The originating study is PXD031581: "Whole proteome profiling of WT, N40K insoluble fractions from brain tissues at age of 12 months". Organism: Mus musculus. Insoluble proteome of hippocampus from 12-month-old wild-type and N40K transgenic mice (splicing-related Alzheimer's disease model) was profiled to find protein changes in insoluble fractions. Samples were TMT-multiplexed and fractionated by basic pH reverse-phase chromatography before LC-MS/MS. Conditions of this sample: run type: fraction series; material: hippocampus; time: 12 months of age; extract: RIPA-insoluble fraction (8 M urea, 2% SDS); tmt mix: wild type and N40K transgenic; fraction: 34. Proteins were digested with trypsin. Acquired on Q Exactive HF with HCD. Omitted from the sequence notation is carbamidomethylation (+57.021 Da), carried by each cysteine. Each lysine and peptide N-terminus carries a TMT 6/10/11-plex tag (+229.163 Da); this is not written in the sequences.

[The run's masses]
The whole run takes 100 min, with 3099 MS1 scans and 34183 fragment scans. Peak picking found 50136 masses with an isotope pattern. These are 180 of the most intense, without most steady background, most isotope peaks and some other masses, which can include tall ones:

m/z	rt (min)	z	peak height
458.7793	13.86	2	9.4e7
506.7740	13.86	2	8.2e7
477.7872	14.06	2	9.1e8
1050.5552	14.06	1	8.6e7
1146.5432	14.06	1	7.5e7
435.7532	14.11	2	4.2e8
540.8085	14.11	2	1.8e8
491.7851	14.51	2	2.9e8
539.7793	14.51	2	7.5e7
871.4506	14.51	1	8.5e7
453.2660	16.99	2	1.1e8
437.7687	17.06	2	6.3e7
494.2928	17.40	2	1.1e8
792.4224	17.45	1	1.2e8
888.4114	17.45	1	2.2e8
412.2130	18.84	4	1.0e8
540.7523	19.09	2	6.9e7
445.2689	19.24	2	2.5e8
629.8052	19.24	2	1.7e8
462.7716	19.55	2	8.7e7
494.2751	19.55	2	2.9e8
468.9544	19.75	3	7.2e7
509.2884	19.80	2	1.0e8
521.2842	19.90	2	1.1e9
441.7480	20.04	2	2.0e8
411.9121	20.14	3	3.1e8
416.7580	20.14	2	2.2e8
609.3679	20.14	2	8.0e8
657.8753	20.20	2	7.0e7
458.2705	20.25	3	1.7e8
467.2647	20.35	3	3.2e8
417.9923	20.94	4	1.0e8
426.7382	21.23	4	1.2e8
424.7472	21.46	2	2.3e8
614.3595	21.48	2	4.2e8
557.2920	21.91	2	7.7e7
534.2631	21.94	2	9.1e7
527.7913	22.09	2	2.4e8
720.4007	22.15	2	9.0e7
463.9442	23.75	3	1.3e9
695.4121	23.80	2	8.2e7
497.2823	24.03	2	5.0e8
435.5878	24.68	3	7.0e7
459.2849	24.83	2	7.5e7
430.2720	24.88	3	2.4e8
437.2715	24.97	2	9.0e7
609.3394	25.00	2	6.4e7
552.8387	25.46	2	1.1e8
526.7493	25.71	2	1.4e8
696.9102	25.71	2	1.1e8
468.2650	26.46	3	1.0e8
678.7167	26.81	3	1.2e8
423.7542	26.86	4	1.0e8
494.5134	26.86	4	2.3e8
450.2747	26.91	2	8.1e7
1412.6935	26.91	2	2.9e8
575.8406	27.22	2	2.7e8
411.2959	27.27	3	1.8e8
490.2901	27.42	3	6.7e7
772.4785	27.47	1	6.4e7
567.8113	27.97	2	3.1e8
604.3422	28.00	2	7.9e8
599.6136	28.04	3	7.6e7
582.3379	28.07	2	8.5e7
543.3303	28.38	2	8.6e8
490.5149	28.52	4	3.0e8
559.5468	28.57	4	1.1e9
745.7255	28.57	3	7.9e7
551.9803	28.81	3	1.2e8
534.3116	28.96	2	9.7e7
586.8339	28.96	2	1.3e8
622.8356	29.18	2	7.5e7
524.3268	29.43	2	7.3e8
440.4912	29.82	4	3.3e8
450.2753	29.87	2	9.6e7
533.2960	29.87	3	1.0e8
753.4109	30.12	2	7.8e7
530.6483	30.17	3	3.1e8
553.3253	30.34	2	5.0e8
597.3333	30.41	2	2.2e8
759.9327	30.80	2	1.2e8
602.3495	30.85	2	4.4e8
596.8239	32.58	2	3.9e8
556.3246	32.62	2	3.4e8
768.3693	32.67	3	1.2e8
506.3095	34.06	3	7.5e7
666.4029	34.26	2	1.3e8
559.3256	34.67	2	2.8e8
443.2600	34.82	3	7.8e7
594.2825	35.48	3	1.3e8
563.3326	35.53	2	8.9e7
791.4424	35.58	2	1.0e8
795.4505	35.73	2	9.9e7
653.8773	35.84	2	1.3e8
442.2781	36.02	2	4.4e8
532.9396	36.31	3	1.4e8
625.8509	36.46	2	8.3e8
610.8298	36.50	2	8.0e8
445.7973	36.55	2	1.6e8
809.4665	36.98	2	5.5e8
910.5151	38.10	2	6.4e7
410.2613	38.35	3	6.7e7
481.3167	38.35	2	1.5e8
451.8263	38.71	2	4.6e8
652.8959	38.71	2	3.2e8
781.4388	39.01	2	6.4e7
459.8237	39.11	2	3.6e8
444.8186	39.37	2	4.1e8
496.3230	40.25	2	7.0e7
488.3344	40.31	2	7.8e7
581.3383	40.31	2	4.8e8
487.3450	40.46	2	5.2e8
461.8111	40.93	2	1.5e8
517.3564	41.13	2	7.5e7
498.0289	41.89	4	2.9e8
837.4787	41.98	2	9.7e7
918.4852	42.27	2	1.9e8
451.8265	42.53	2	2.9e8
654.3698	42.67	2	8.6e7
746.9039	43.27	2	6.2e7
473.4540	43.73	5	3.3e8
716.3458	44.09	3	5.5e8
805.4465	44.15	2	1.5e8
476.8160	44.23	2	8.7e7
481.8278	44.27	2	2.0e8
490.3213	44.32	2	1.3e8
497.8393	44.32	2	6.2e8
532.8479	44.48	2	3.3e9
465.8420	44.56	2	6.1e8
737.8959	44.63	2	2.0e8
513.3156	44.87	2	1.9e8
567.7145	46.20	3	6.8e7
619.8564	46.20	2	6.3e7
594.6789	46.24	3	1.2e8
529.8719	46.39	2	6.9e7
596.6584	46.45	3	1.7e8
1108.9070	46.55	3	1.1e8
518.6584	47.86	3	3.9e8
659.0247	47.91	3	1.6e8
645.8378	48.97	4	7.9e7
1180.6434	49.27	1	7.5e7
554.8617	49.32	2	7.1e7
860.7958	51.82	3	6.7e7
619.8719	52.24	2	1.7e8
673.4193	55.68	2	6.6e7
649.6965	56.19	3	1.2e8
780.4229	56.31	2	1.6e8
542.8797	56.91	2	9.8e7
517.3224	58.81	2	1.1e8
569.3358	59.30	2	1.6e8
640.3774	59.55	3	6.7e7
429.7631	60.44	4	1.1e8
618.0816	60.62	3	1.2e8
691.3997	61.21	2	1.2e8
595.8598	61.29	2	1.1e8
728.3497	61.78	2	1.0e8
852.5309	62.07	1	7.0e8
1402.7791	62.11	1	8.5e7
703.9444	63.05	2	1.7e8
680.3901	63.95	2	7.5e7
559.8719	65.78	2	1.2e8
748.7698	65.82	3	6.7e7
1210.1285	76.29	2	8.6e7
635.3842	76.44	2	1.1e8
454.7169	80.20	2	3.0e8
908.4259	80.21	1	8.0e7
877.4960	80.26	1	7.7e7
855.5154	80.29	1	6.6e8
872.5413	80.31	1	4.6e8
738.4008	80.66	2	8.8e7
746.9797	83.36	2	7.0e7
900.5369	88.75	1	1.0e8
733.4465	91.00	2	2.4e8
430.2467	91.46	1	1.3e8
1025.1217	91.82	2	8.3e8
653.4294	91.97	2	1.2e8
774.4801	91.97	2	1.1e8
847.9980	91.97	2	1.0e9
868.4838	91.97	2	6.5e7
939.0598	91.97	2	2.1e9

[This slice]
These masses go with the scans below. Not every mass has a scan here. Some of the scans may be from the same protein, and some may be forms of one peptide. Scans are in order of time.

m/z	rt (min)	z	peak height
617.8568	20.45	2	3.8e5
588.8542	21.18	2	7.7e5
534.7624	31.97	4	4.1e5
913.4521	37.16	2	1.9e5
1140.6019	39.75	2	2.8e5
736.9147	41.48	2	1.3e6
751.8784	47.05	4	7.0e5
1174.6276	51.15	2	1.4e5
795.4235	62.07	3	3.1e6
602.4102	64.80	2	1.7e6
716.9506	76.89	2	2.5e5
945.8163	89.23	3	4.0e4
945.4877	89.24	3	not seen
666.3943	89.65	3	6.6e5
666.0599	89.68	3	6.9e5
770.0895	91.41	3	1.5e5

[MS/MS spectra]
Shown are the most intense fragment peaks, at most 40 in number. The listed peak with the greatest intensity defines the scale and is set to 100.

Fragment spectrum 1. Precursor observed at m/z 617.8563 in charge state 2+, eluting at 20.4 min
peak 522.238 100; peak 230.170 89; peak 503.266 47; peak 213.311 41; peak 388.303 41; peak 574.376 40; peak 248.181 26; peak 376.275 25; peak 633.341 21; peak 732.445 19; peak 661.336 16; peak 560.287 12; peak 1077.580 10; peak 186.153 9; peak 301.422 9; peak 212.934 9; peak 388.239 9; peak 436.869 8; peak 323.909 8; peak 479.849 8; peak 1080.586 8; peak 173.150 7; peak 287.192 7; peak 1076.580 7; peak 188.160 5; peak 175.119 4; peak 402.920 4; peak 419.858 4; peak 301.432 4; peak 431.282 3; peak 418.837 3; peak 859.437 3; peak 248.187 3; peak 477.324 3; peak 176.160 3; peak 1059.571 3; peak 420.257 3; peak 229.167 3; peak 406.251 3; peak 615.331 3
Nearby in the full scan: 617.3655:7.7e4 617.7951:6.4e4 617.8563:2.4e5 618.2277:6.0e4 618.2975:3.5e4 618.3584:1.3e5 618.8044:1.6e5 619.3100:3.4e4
Hits:
- GTN(deam)GTPTK (confidence 99%)
Peak labels: {"376.275": "y1 +K", "477.324": "y2 +T", "574.376": "y3 +P", "732.445": "y5 +GT", "287.192": "b1 +G", "388.239": "b2 +T", "503.266": "b3 +N(deam)", "560.287": "b4 +G", "661.336": "b5 +T", "859.437": "b7 +PT", "633.341": "a5", "230.170": "tag ion"}

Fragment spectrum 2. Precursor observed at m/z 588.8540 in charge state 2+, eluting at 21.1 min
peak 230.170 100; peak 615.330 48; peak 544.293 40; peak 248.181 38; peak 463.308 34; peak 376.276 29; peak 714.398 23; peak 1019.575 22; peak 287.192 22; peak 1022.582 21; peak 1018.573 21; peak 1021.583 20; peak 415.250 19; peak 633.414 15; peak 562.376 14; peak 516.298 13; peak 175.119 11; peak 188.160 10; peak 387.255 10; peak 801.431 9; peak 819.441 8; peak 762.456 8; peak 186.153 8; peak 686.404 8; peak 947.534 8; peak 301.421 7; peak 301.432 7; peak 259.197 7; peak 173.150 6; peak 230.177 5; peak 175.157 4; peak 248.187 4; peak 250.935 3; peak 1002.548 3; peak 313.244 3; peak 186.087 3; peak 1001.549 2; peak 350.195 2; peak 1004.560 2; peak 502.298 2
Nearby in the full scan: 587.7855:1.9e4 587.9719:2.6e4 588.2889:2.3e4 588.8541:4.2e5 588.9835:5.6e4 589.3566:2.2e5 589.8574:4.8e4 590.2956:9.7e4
Hits:
- GQEAVSK (confidence 99%)
Peak labels: {"376.276": "y1 +K", "463.308": "y2 +S", "562.376": "y3 +V", "633.414": "y4 +A", "762.456": "y5 +E", "287.192": "b1 +G", "415.250": "b2 +Q", "544.293": "b3 +E", "615.330": "b4 +A", "714.398": "b5 +V", "801.431": "b6 +S", "259.197": "a1", "387.255": "a2", "516.298": "a3", "686.404": "a5", "230.170": "tag ion"}

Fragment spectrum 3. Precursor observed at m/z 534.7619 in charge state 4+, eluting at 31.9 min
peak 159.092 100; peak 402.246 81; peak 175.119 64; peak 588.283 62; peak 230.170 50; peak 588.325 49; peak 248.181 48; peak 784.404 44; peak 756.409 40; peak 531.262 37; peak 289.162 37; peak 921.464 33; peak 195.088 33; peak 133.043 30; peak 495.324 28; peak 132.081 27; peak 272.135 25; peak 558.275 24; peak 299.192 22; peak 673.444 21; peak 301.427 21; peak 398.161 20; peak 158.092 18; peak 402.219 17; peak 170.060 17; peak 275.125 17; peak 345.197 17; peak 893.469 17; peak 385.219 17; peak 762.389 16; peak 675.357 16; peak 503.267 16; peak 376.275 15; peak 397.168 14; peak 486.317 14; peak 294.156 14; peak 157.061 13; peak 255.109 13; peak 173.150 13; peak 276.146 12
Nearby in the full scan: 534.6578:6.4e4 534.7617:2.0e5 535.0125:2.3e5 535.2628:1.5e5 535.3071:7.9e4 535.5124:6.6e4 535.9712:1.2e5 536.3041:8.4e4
Hits:
- DGEGPVHHGVCSSWLNR (confidence 99%)
Peak labels: {"175.119": "y1 +R", "289.162": "y2 +N", "402.246": "y3 +L", "588.325": "y4 +W", "675.357": "y5 +S", "762.389": "y6 +S", "345.197": "b1 +D", "402.219": "b2 +G", "531.262": "b3 +E", "588.283": "b4 +G", "784.404": "b6 +PV", "921.464": "b7 +H", "558.275": "b9++ +HG", "158.092": "y1-NH3", "272.135": "y2-NH3", "385.219": "y3-NH3", "503.267": "a3", "756.409": "a6", "893.469": "a7", "195.088": "internal HG", "275.125": "internal HH", "294.156": "internal HGV", "133.043": "immonium C(cam)", "159.092": "immonium W", "230.170": "tag ion"}

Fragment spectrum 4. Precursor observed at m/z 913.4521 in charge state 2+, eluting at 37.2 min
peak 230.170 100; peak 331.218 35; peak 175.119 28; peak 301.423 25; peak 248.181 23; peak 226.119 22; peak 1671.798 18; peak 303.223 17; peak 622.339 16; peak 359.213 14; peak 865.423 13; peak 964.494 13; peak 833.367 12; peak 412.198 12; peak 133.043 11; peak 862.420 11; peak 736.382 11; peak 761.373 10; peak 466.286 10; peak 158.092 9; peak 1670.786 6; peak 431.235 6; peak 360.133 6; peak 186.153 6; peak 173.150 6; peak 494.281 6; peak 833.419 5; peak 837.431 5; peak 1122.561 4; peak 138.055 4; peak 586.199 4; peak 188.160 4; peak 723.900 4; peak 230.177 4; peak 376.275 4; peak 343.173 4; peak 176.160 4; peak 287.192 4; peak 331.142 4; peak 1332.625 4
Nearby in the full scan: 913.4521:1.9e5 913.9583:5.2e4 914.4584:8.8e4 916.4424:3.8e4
Hits:
- TYQNEVTGLCAQGR (confidence 90%)
Peak labels: {"175.119": "y1 +R", "431.235": "y4 +AQG", "761.373": "y7 +GLC", "862.420": "y8 +T", "1332.625": "y12", "331.218": "b1 +T", "494.281": "b2 +Y", "622.339": "b3 +Q", "736.382": "b4 +N", "865.423": "b5 +E", "964.494": "b6 +V", "1122.561": "b8 +TG", "158.092": "y1-NH3", "343.173": "y3-NH3", "303.223": "a1", "466.286": "a2", "837.431": "a5", "331.142": "internal GLC", "360.133": "internal CAQ", "133.043": "immonium C(cam)", "230.170": "tag ion"}

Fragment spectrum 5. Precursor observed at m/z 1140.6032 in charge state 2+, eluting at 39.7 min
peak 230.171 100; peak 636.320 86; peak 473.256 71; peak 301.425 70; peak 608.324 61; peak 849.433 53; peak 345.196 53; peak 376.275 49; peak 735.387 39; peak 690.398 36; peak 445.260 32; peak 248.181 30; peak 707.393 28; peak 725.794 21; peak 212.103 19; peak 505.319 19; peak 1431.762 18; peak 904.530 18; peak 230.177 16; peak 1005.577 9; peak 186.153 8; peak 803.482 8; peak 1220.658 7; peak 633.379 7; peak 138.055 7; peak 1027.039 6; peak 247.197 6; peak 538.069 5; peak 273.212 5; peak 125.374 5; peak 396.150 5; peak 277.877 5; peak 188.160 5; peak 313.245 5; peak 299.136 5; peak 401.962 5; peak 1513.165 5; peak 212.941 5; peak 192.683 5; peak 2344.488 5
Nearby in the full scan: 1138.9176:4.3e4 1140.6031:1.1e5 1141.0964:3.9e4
Hits:
- DQYVNPNSQTTLGQEK (confidence 99%)
Peak labels: {"376.275": "y1 +K", "505.319": "y2 +E", "633.379": "y3 +Q", "690.398": "y4 +G", "803.482": "y5 +L", "904.530": "y6 +T", "1005.577": "y7 +T", "1220.658": "y9 +SQ", "1431.762": "y11 +PN", "345.196": "b1 +D", "473.256": "b2 +Q", "636.320": "b3 +Y", "735.387": "b4 +V", "849.433": "b5 +N", "445.260": "a2", "608.324": "a3", "707.393": "a4", "212.103": "internal NP", "299.136": "internal PNS", "230.171": "tag ion"}

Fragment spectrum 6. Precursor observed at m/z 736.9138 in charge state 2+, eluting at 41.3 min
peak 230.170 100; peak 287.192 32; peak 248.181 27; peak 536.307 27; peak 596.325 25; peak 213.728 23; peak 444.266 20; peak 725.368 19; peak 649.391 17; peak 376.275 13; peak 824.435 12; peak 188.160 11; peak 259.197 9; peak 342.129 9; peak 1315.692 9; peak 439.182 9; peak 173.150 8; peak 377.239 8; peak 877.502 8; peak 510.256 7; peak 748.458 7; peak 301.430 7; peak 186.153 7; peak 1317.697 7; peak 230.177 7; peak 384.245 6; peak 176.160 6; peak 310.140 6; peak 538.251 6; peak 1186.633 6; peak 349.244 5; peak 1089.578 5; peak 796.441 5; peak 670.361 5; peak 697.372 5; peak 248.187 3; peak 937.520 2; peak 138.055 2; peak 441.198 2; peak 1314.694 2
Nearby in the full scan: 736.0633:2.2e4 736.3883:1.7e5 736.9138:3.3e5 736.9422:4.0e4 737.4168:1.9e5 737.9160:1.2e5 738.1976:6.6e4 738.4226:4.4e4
Hits:
- GPPDEVICK (confidence 99%)
Peak labels: {"376.275": "y1 +K", "536.307": "y2 +C", "649.391": "y3 +I", "748.458": "y4 +V", "877.502": "y5 +E", "1089.578": "y7 +PD", "1186.633": "y8 +P", "287.192": "b1 +G", "384.245": "b2 +P", "596.325": "b4 +PD", "725.368": "b5 +E", "824.435": "b6 +V", "937.520": "b7 +I", "259.197": "a1", "697.372": "a5", "796.441": "a6", "310.140": "internal PPD", "342.129": "internal PDE", "439.182": "internal PPDE", "441.198": "internal PDEV", "538.251": "internal PPDEV", "230.170": "tag ion"}

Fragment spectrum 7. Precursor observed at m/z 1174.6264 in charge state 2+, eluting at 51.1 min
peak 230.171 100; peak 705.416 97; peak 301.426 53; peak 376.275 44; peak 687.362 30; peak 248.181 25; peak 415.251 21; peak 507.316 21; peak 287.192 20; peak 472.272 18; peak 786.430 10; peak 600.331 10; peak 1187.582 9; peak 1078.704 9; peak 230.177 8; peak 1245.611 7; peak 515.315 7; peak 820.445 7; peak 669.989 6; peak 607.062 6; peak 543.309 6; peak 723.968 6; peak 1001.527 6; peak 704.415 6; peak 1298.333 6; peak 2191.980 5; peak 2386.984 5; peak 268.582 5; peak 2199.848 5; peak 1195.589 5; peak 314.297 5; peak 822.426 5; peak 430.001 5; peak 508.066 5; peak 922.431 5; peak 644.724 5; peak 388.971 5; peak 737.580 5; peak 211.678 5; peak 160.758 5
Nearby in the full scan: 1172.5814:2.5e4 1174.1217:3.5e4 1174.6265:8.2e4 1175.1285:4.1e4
Hits:
- GQGAGSVSQAN(deam)GVAIDPTMK picked at isotope +1 (confidence 90%)
Peak labels: {"376.275": "y1 +K", "507.316": "y2 +M", "705.416": "y4 +PT", "820.445": "y5 +D", "287.192": "b1 +G", "415.251": "b2 +Q", "472.272": "b3 +G", "543.309": "b4 +A", "600.331": "b5 +G", "687.362": "b6 +S", "786.430": "b7 +V", "1001.527": "b9 +SQ", "1187.582": "b11 +AN(deam)", "822.426": "y14-NH3++", "515.315": "a4", "230.171": "tag ion"}

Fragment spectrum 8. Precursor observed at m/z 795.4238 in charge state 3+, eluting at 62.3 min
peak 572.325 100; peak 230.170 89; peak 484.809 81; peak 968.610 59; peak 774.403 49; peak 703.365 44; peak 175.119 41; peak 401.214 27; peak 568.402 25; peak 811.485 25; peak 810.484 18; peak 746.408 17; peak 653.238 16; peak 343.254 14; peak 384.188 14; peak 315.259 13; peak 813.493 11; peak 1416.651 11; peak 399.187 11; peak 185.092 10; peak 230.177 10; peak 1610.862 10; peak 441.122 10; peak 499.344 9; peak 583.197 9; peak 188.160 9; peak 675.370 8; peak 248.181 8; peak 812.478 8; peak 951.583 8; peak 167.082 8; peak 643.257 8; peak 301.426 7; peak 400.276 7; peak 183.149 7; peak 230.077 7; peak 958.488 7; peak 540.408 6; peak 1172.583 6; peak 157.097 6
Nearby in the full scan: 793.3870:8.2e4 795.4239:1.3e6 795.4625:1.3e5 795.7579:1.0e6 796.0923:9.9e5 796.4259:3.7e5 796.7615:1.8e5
Hits:
- LGGDMAPSVDEDPLKPER (confidence 99%)
Peak labels: {"175.119": "y1 +R", "401.214": "y3 +PE", "968.610": "y6 +PLK", "484.809": "y6++", "1610.862": "y12", "343.254": "b1 +L", "400.276": "b2 +G", "572.325": "b4 +GD", "703.365": "b5 +M", "774.403": "b6 +A", "958.488": "b8 +PS", "1172.583": "b10 +VD", "1416.651": "b12 +ED", "384.188": "y3-NH3", "951.583": "y6-NH3", "315.259": "a1", "675.370": "a5", "746.408": "a6", "157.097": "internal PS-CO", "167.082": "internal PS-H2O", "185.092": "internal PS", "230.077": "internal GGD", "399.187": "internal PSVD", "568.402": "internal PLK", "643.257": "internal PSVDED", "230.170": "tag ion"}

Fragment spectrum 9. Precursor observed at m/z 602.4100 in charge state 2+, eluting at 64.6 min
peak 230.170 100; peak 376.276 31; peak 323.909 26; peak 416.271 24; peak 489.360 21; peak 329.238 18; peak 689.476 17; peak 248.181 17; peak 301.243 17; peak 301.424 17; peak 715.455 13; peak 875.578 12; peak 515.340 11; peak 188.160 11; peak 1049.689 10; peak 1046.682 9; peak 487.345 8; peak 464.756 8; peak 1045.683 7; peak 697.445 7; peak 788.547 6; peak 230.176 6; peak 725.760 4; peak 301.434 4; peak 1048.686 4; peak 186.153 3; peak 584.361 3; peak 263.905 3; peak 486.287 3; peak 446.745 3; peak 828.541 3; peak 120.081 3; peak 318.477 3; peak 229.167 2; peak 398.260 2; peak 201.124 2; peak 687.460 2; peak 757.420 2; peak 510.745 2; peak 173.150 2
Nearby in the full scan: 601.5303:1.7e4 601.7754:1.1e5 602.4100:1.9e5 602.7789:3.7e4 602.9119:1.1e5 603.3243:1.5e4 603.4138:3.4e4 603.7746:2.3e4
Hits:
- VSVSLLK (confidence 99%)
Peak labels: {"376.276": "y1 +K", "489.360": "y2 +L", "689.476": "y4 +SL", "788.547": "y5 +V", "875.578": "y6 +S", "329.238": "b1 +V", "416.271": "b2 +S", "515.340": "b3 +V", "715.455": "b5 +SL", "828.541": "b6 +L", "398.260": "b2-H2O", "584.361": "b4-H2O", "697.445": "b5-H2O", "301.243": "a1", "487.345": "a3", "687.460": "a5", "201.124": "internal SL", "230.170": "tag ion"}

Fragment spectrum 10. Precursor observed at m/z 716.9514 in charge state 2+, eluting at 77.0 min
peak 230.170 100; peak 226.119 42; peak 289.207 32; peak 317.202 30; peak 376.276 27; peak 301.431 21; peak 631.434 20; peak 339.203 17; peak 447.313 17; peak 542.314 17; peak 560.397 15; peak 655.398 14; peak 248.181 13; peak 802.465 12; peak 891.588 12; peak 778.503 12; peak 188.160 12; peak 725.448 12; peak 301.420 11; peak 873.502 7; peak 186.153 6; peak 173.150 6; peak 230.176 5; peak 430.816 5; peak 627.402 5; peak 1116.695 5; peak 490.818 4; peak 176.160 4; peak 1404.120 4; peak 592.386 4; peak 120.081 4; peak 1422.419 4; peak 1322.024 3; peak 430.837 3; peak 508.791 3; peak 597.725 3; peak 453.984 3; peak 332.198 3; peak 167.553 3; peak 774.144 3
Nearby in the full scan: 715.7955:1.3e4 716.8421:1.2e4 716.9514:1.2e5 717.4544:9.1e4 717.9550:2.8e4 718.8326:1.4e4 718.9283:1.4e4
Hits:
- SPQLFALAK (confidence 99%)
Peak labels: {"376.276": "y1 +K", "447.313": "y2 +A", "560.397": "y3 +L", "631.434": "y4 +A", "778.503": "y5 +F", "891.588": "y6 +L", "1116.695": "y8 +PQ", "317.202": "b1 +S", "542.314": "b3 +PQ", "655.398": "b4 +L", "802.465": "b5 +F", "873.502": "b6 +A", "289.207": "a1", "627.402": "a4", "226.119": "internal PQ", "332.198": "internal LFA", "339.203": "internal PQL", "120.081": "immonium F", "230.170": "tag ion"}

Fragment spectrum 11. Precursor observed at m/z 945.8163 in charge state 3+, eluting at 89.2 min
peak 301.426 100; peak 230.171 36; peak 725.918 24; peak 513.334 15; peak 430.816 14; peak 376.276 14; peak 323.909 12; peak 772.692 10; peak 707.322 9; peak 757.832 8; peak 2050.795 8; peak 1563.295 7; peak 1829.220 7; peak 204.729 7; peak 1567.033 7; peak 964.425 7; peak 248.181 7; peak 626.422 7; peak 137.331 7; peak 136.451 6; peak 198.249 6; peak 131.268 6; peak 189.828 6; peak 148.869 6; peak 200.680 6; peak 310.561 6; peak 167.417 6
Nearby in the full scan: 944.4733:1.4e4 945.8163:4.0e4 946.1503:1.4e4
Hits:
- ESCTQEAAALQQQYEEILHK picked at isotope +1 (confidence 35%)
- ESCTQEAAALQ(deam)QQYEEILHK (confidence 20%)
- ESCTQEAAALQQ(deam)QYEEILHK (confidence 15%)
- ESCTQEAAALQQQ(deam)YEEILHK (confidence 15%)
Peak labels, taking the likeliest candidate: {"376.276": "y1 +K", "513.334": "y2 +H", "626.422": "y3 +L", "707.322": "b4", "964.425": "b6 +QE", "230.171": "tag ion"}

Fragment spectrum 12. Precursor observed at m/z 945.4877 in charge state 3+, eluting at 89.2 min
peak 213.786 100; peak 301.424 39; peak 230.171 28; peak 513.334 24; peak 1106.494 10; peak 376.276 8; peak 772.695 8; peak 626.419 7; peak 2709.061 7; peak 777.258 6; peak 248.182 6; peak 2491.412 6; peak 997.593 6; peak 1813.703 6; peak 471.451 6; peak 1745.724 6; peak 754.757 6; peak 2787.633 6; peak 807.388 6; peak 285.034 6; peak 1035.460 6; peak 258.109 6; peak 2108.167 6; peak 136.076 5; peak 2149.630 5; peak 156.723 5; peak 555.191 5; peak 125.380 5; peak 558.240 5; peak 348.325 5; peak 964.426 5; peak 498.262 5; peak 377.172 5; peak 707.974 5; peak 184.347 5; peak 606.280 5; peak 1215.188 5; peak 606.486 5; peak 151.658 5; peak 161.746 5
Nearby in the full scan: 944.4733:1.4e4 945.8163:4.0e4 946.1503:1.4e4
Hits:
- ESCTQEAAALQQQYEEILHK (confidence 90%)
Peak labels: {"376.276": "y1 +K", "513.334": "y2 +H", "626.419": "y3 +L", "997.593": "y6 +EEI", "606.280": "b3 +ESC", "964.426": "b6 +TQE", "1035.460": "b7 +A", "1106.494": "b8 +A", "136.076": "immonium Y", "230.171": "tag ion"}

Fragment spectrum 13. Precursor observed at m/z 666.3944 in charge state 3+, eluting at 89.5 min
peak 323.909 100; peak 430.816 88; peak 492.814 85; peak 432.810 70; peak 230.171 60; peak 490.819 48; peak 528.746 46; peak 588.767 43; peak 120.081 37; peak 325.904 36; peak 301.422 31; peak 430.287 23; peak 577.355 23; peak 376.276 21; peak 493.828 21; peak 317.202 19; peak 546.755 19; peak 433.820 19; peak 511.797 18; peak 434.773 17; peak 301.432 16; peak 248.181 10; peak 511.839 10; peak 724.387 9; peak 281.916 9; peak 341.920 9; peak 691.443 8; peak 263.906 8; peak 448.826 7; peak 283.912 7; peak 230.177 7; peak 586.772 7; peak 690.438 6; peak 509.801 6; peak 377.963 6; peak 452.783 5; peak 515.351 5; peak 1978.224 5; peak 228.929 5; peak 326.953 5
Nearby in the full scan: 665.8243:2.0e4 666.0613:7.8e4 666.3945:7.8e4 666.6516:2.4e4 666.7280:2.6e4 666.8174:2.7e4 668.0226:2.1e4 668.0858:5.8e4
Hits:
- SLFIFGEDNIVRK picked at isotope +1 (confidence 80%)
- none of these (confidence 20%)
Peak labels: {"376.276": "y1 +K", "317.202": "b1 +S", "430.287": "b2 +L", "577.355": "b3 +F", "690.438": "b4 +I", "515.351": "y2-NH3", "120.081": "immonium F", "230.171": "tag ion", "691.443": "b4 13C"}

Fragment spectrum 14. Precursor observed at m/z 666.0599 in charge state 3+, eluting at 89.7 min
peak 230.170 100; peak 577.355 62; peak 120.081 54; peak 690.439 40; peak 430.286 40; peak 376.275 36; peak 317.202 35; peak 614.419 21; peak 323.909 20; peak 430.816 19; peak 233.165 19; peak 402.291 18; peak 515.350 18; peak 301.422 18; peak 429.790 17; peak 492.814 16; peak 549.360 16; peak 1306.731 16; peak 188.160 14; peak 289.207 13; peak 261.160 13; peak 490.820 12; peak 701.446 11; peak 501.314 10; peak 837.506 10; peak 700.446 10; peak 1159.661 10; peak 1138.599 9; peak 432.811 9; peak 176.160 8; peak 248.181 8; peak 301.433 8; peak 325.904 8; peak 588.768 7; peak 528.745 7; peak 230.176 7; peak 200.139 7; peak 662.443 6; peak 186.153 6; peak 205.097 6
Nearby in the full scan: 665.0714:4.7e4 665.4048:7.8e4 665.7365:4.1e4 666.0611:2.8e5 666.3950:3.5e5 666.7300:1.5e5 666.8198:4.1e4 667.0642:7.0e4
Hits:
- SLFIFGEDNIVRK (confidence 99%)
Peak labels: {"376.275": "y1 +K", "429.790": "y5++", "1159.661": "y8 +GED", "1306.731": "y9 +F", "317.202": "b1 +S", "430.286": "b2 +L", "577.355": "b3 +F", "690.439": "b4 +I", "837.506": "b5 +F", "1138.599": "b8 +GED", "515.350": "y2-NH3", "614.419": "y3-NH3", "289.207": "a1", "402.291": "a2", "549.360": "a3", "662.443": "a4", "205.097": "internal FG", "233.165": "internal LF-CO", "261.160": "internal LF", "120.081": "immonium F", "230.170": "tag ion"}

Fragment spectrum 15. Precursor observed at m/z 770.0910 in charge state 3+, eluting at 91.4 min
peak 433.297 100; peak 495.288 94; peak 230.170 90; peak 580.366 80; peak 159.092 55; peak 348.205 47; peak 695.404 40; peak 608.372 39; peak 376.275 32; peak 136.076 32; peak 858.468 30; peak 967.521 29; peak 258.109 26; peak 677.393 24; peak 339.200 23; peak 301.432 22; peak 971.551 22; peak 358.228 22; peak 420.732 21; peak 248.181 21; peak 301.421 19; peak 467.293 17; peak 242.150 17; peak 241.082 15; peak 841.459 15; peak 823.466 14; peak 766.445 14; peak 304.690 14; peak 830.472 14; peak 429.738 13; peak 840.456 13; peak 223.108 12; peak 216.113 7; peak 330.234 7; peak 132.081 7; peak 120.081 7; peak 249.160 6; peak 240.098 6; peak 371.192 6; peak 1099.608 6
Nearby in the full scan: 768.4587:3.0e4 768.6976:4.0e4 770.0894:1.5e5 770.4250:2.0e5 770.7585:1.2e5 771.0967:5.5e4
Hits:
- QHLSYLQEIGSGWFGK (confidence 99%)
Peak labels: {"376.275": "y1 +K", "433.297": "y2 +G", "580.366": "y3 +F", "766.445": "y4 +W", "823.466": "y5 +G", "967.521": "y7 +GS", "358.228": "b1 +Q", "495.288": "b2 +H", "608.372": "b3 +L", "304.690": "b3++", "695.404": "b4 +S", "348.205": "b4++", "858.468": "b5 +Y", "429.738": "b5++", "971.551": "b6 +L", "1099.608": "b7 +Q", "677.393": "b4-H2O", "339.200": "b4-H2O++", "840.456": "b5-H2O", "420.732": "b5-H2O++", "330.234": "a1", "467.293": "a2", "830.472": "a5", "240.098": "internal QE-H2O", "242.150": "internal LQ", "258.109": "internal QE", "371.192": "internal LQE", "120.081": "immonium F", "136.076": "immonium Y", "159.092": "immonium W", "230.170": "tag ion"}

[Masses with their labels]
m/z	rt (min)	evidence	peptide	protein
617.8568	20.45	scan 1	GTN(deam)GTPTK	Nos1
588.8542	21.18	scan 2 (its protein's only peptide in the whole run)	GQEAVSK	Rbm45 (rests on one peptide)
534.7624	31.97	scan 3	DGEGPVHHGVCSSWLNR	Nos1
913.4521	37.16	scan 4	TYQNEVTGLCAQGR	Syne1
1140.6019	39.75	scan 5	DQYVNPNSQTTLGQEK	Arfgef1
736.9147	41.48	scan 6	GPPDEVICK	Tbcd
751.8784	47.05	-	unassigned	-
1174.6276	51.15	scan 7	GQGAGSVSQAN(deam)GVAIDPTMK picked at isotope +1	Nos1
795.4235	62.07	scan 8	LGGDMAPSVDEDPLKPER	Lmtk3
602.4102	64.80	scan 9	VSVSLLK	Tbcd
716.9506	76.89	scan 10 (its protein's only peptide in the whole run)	SPQLFALAK	Ttc27 (rests on one peptide)
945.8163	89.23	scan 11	ESCTQEAAALQQQYEEILHK picked at isotope +1 (uncertain)	Syne1
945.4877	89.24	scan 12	ESCTQEAAALQQQYEEILHK	Syne1
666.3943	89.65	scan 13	SLFIFGEDNIVRK picked at isotope +1 (uncertain)	Cacna1e, if the peptide is right
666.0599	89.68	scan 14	SLFIFGEDNIVRK	Cacna1e
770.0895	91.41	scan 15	QHLSYLQEIGSGWFGK	Lmtk3

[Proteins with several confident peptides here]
- Scans 1, 3 and 7: 3 peptides of Nitric oxide synthase 1 (Nos1, Q9Z0J4). These scans cover residues 166-185, 718-725 and 1201-1217 of its 1429 residues.
- Scans 4, 11 and 12: 2 peptides of Nesprin-1 (Syne1, Q6ZWR6). These scans cover residues 1621-1640 and 4503-4516 of its 8799 residues.
- Scans 6 and 9: 2 peptides of Tubulin-specific chaperone D (Tbcd, Q8BYA0). These scans cover residues 837-845 and 1042-1048 of its 1196 residues.
- Scans 8 and 15: 2 peptides of Serine/threonine-protein kinase LMTK3 (Lmtk3, Q5XJV6). These scans cover residues 131-146 and 1156-1173 of its 1424 residues.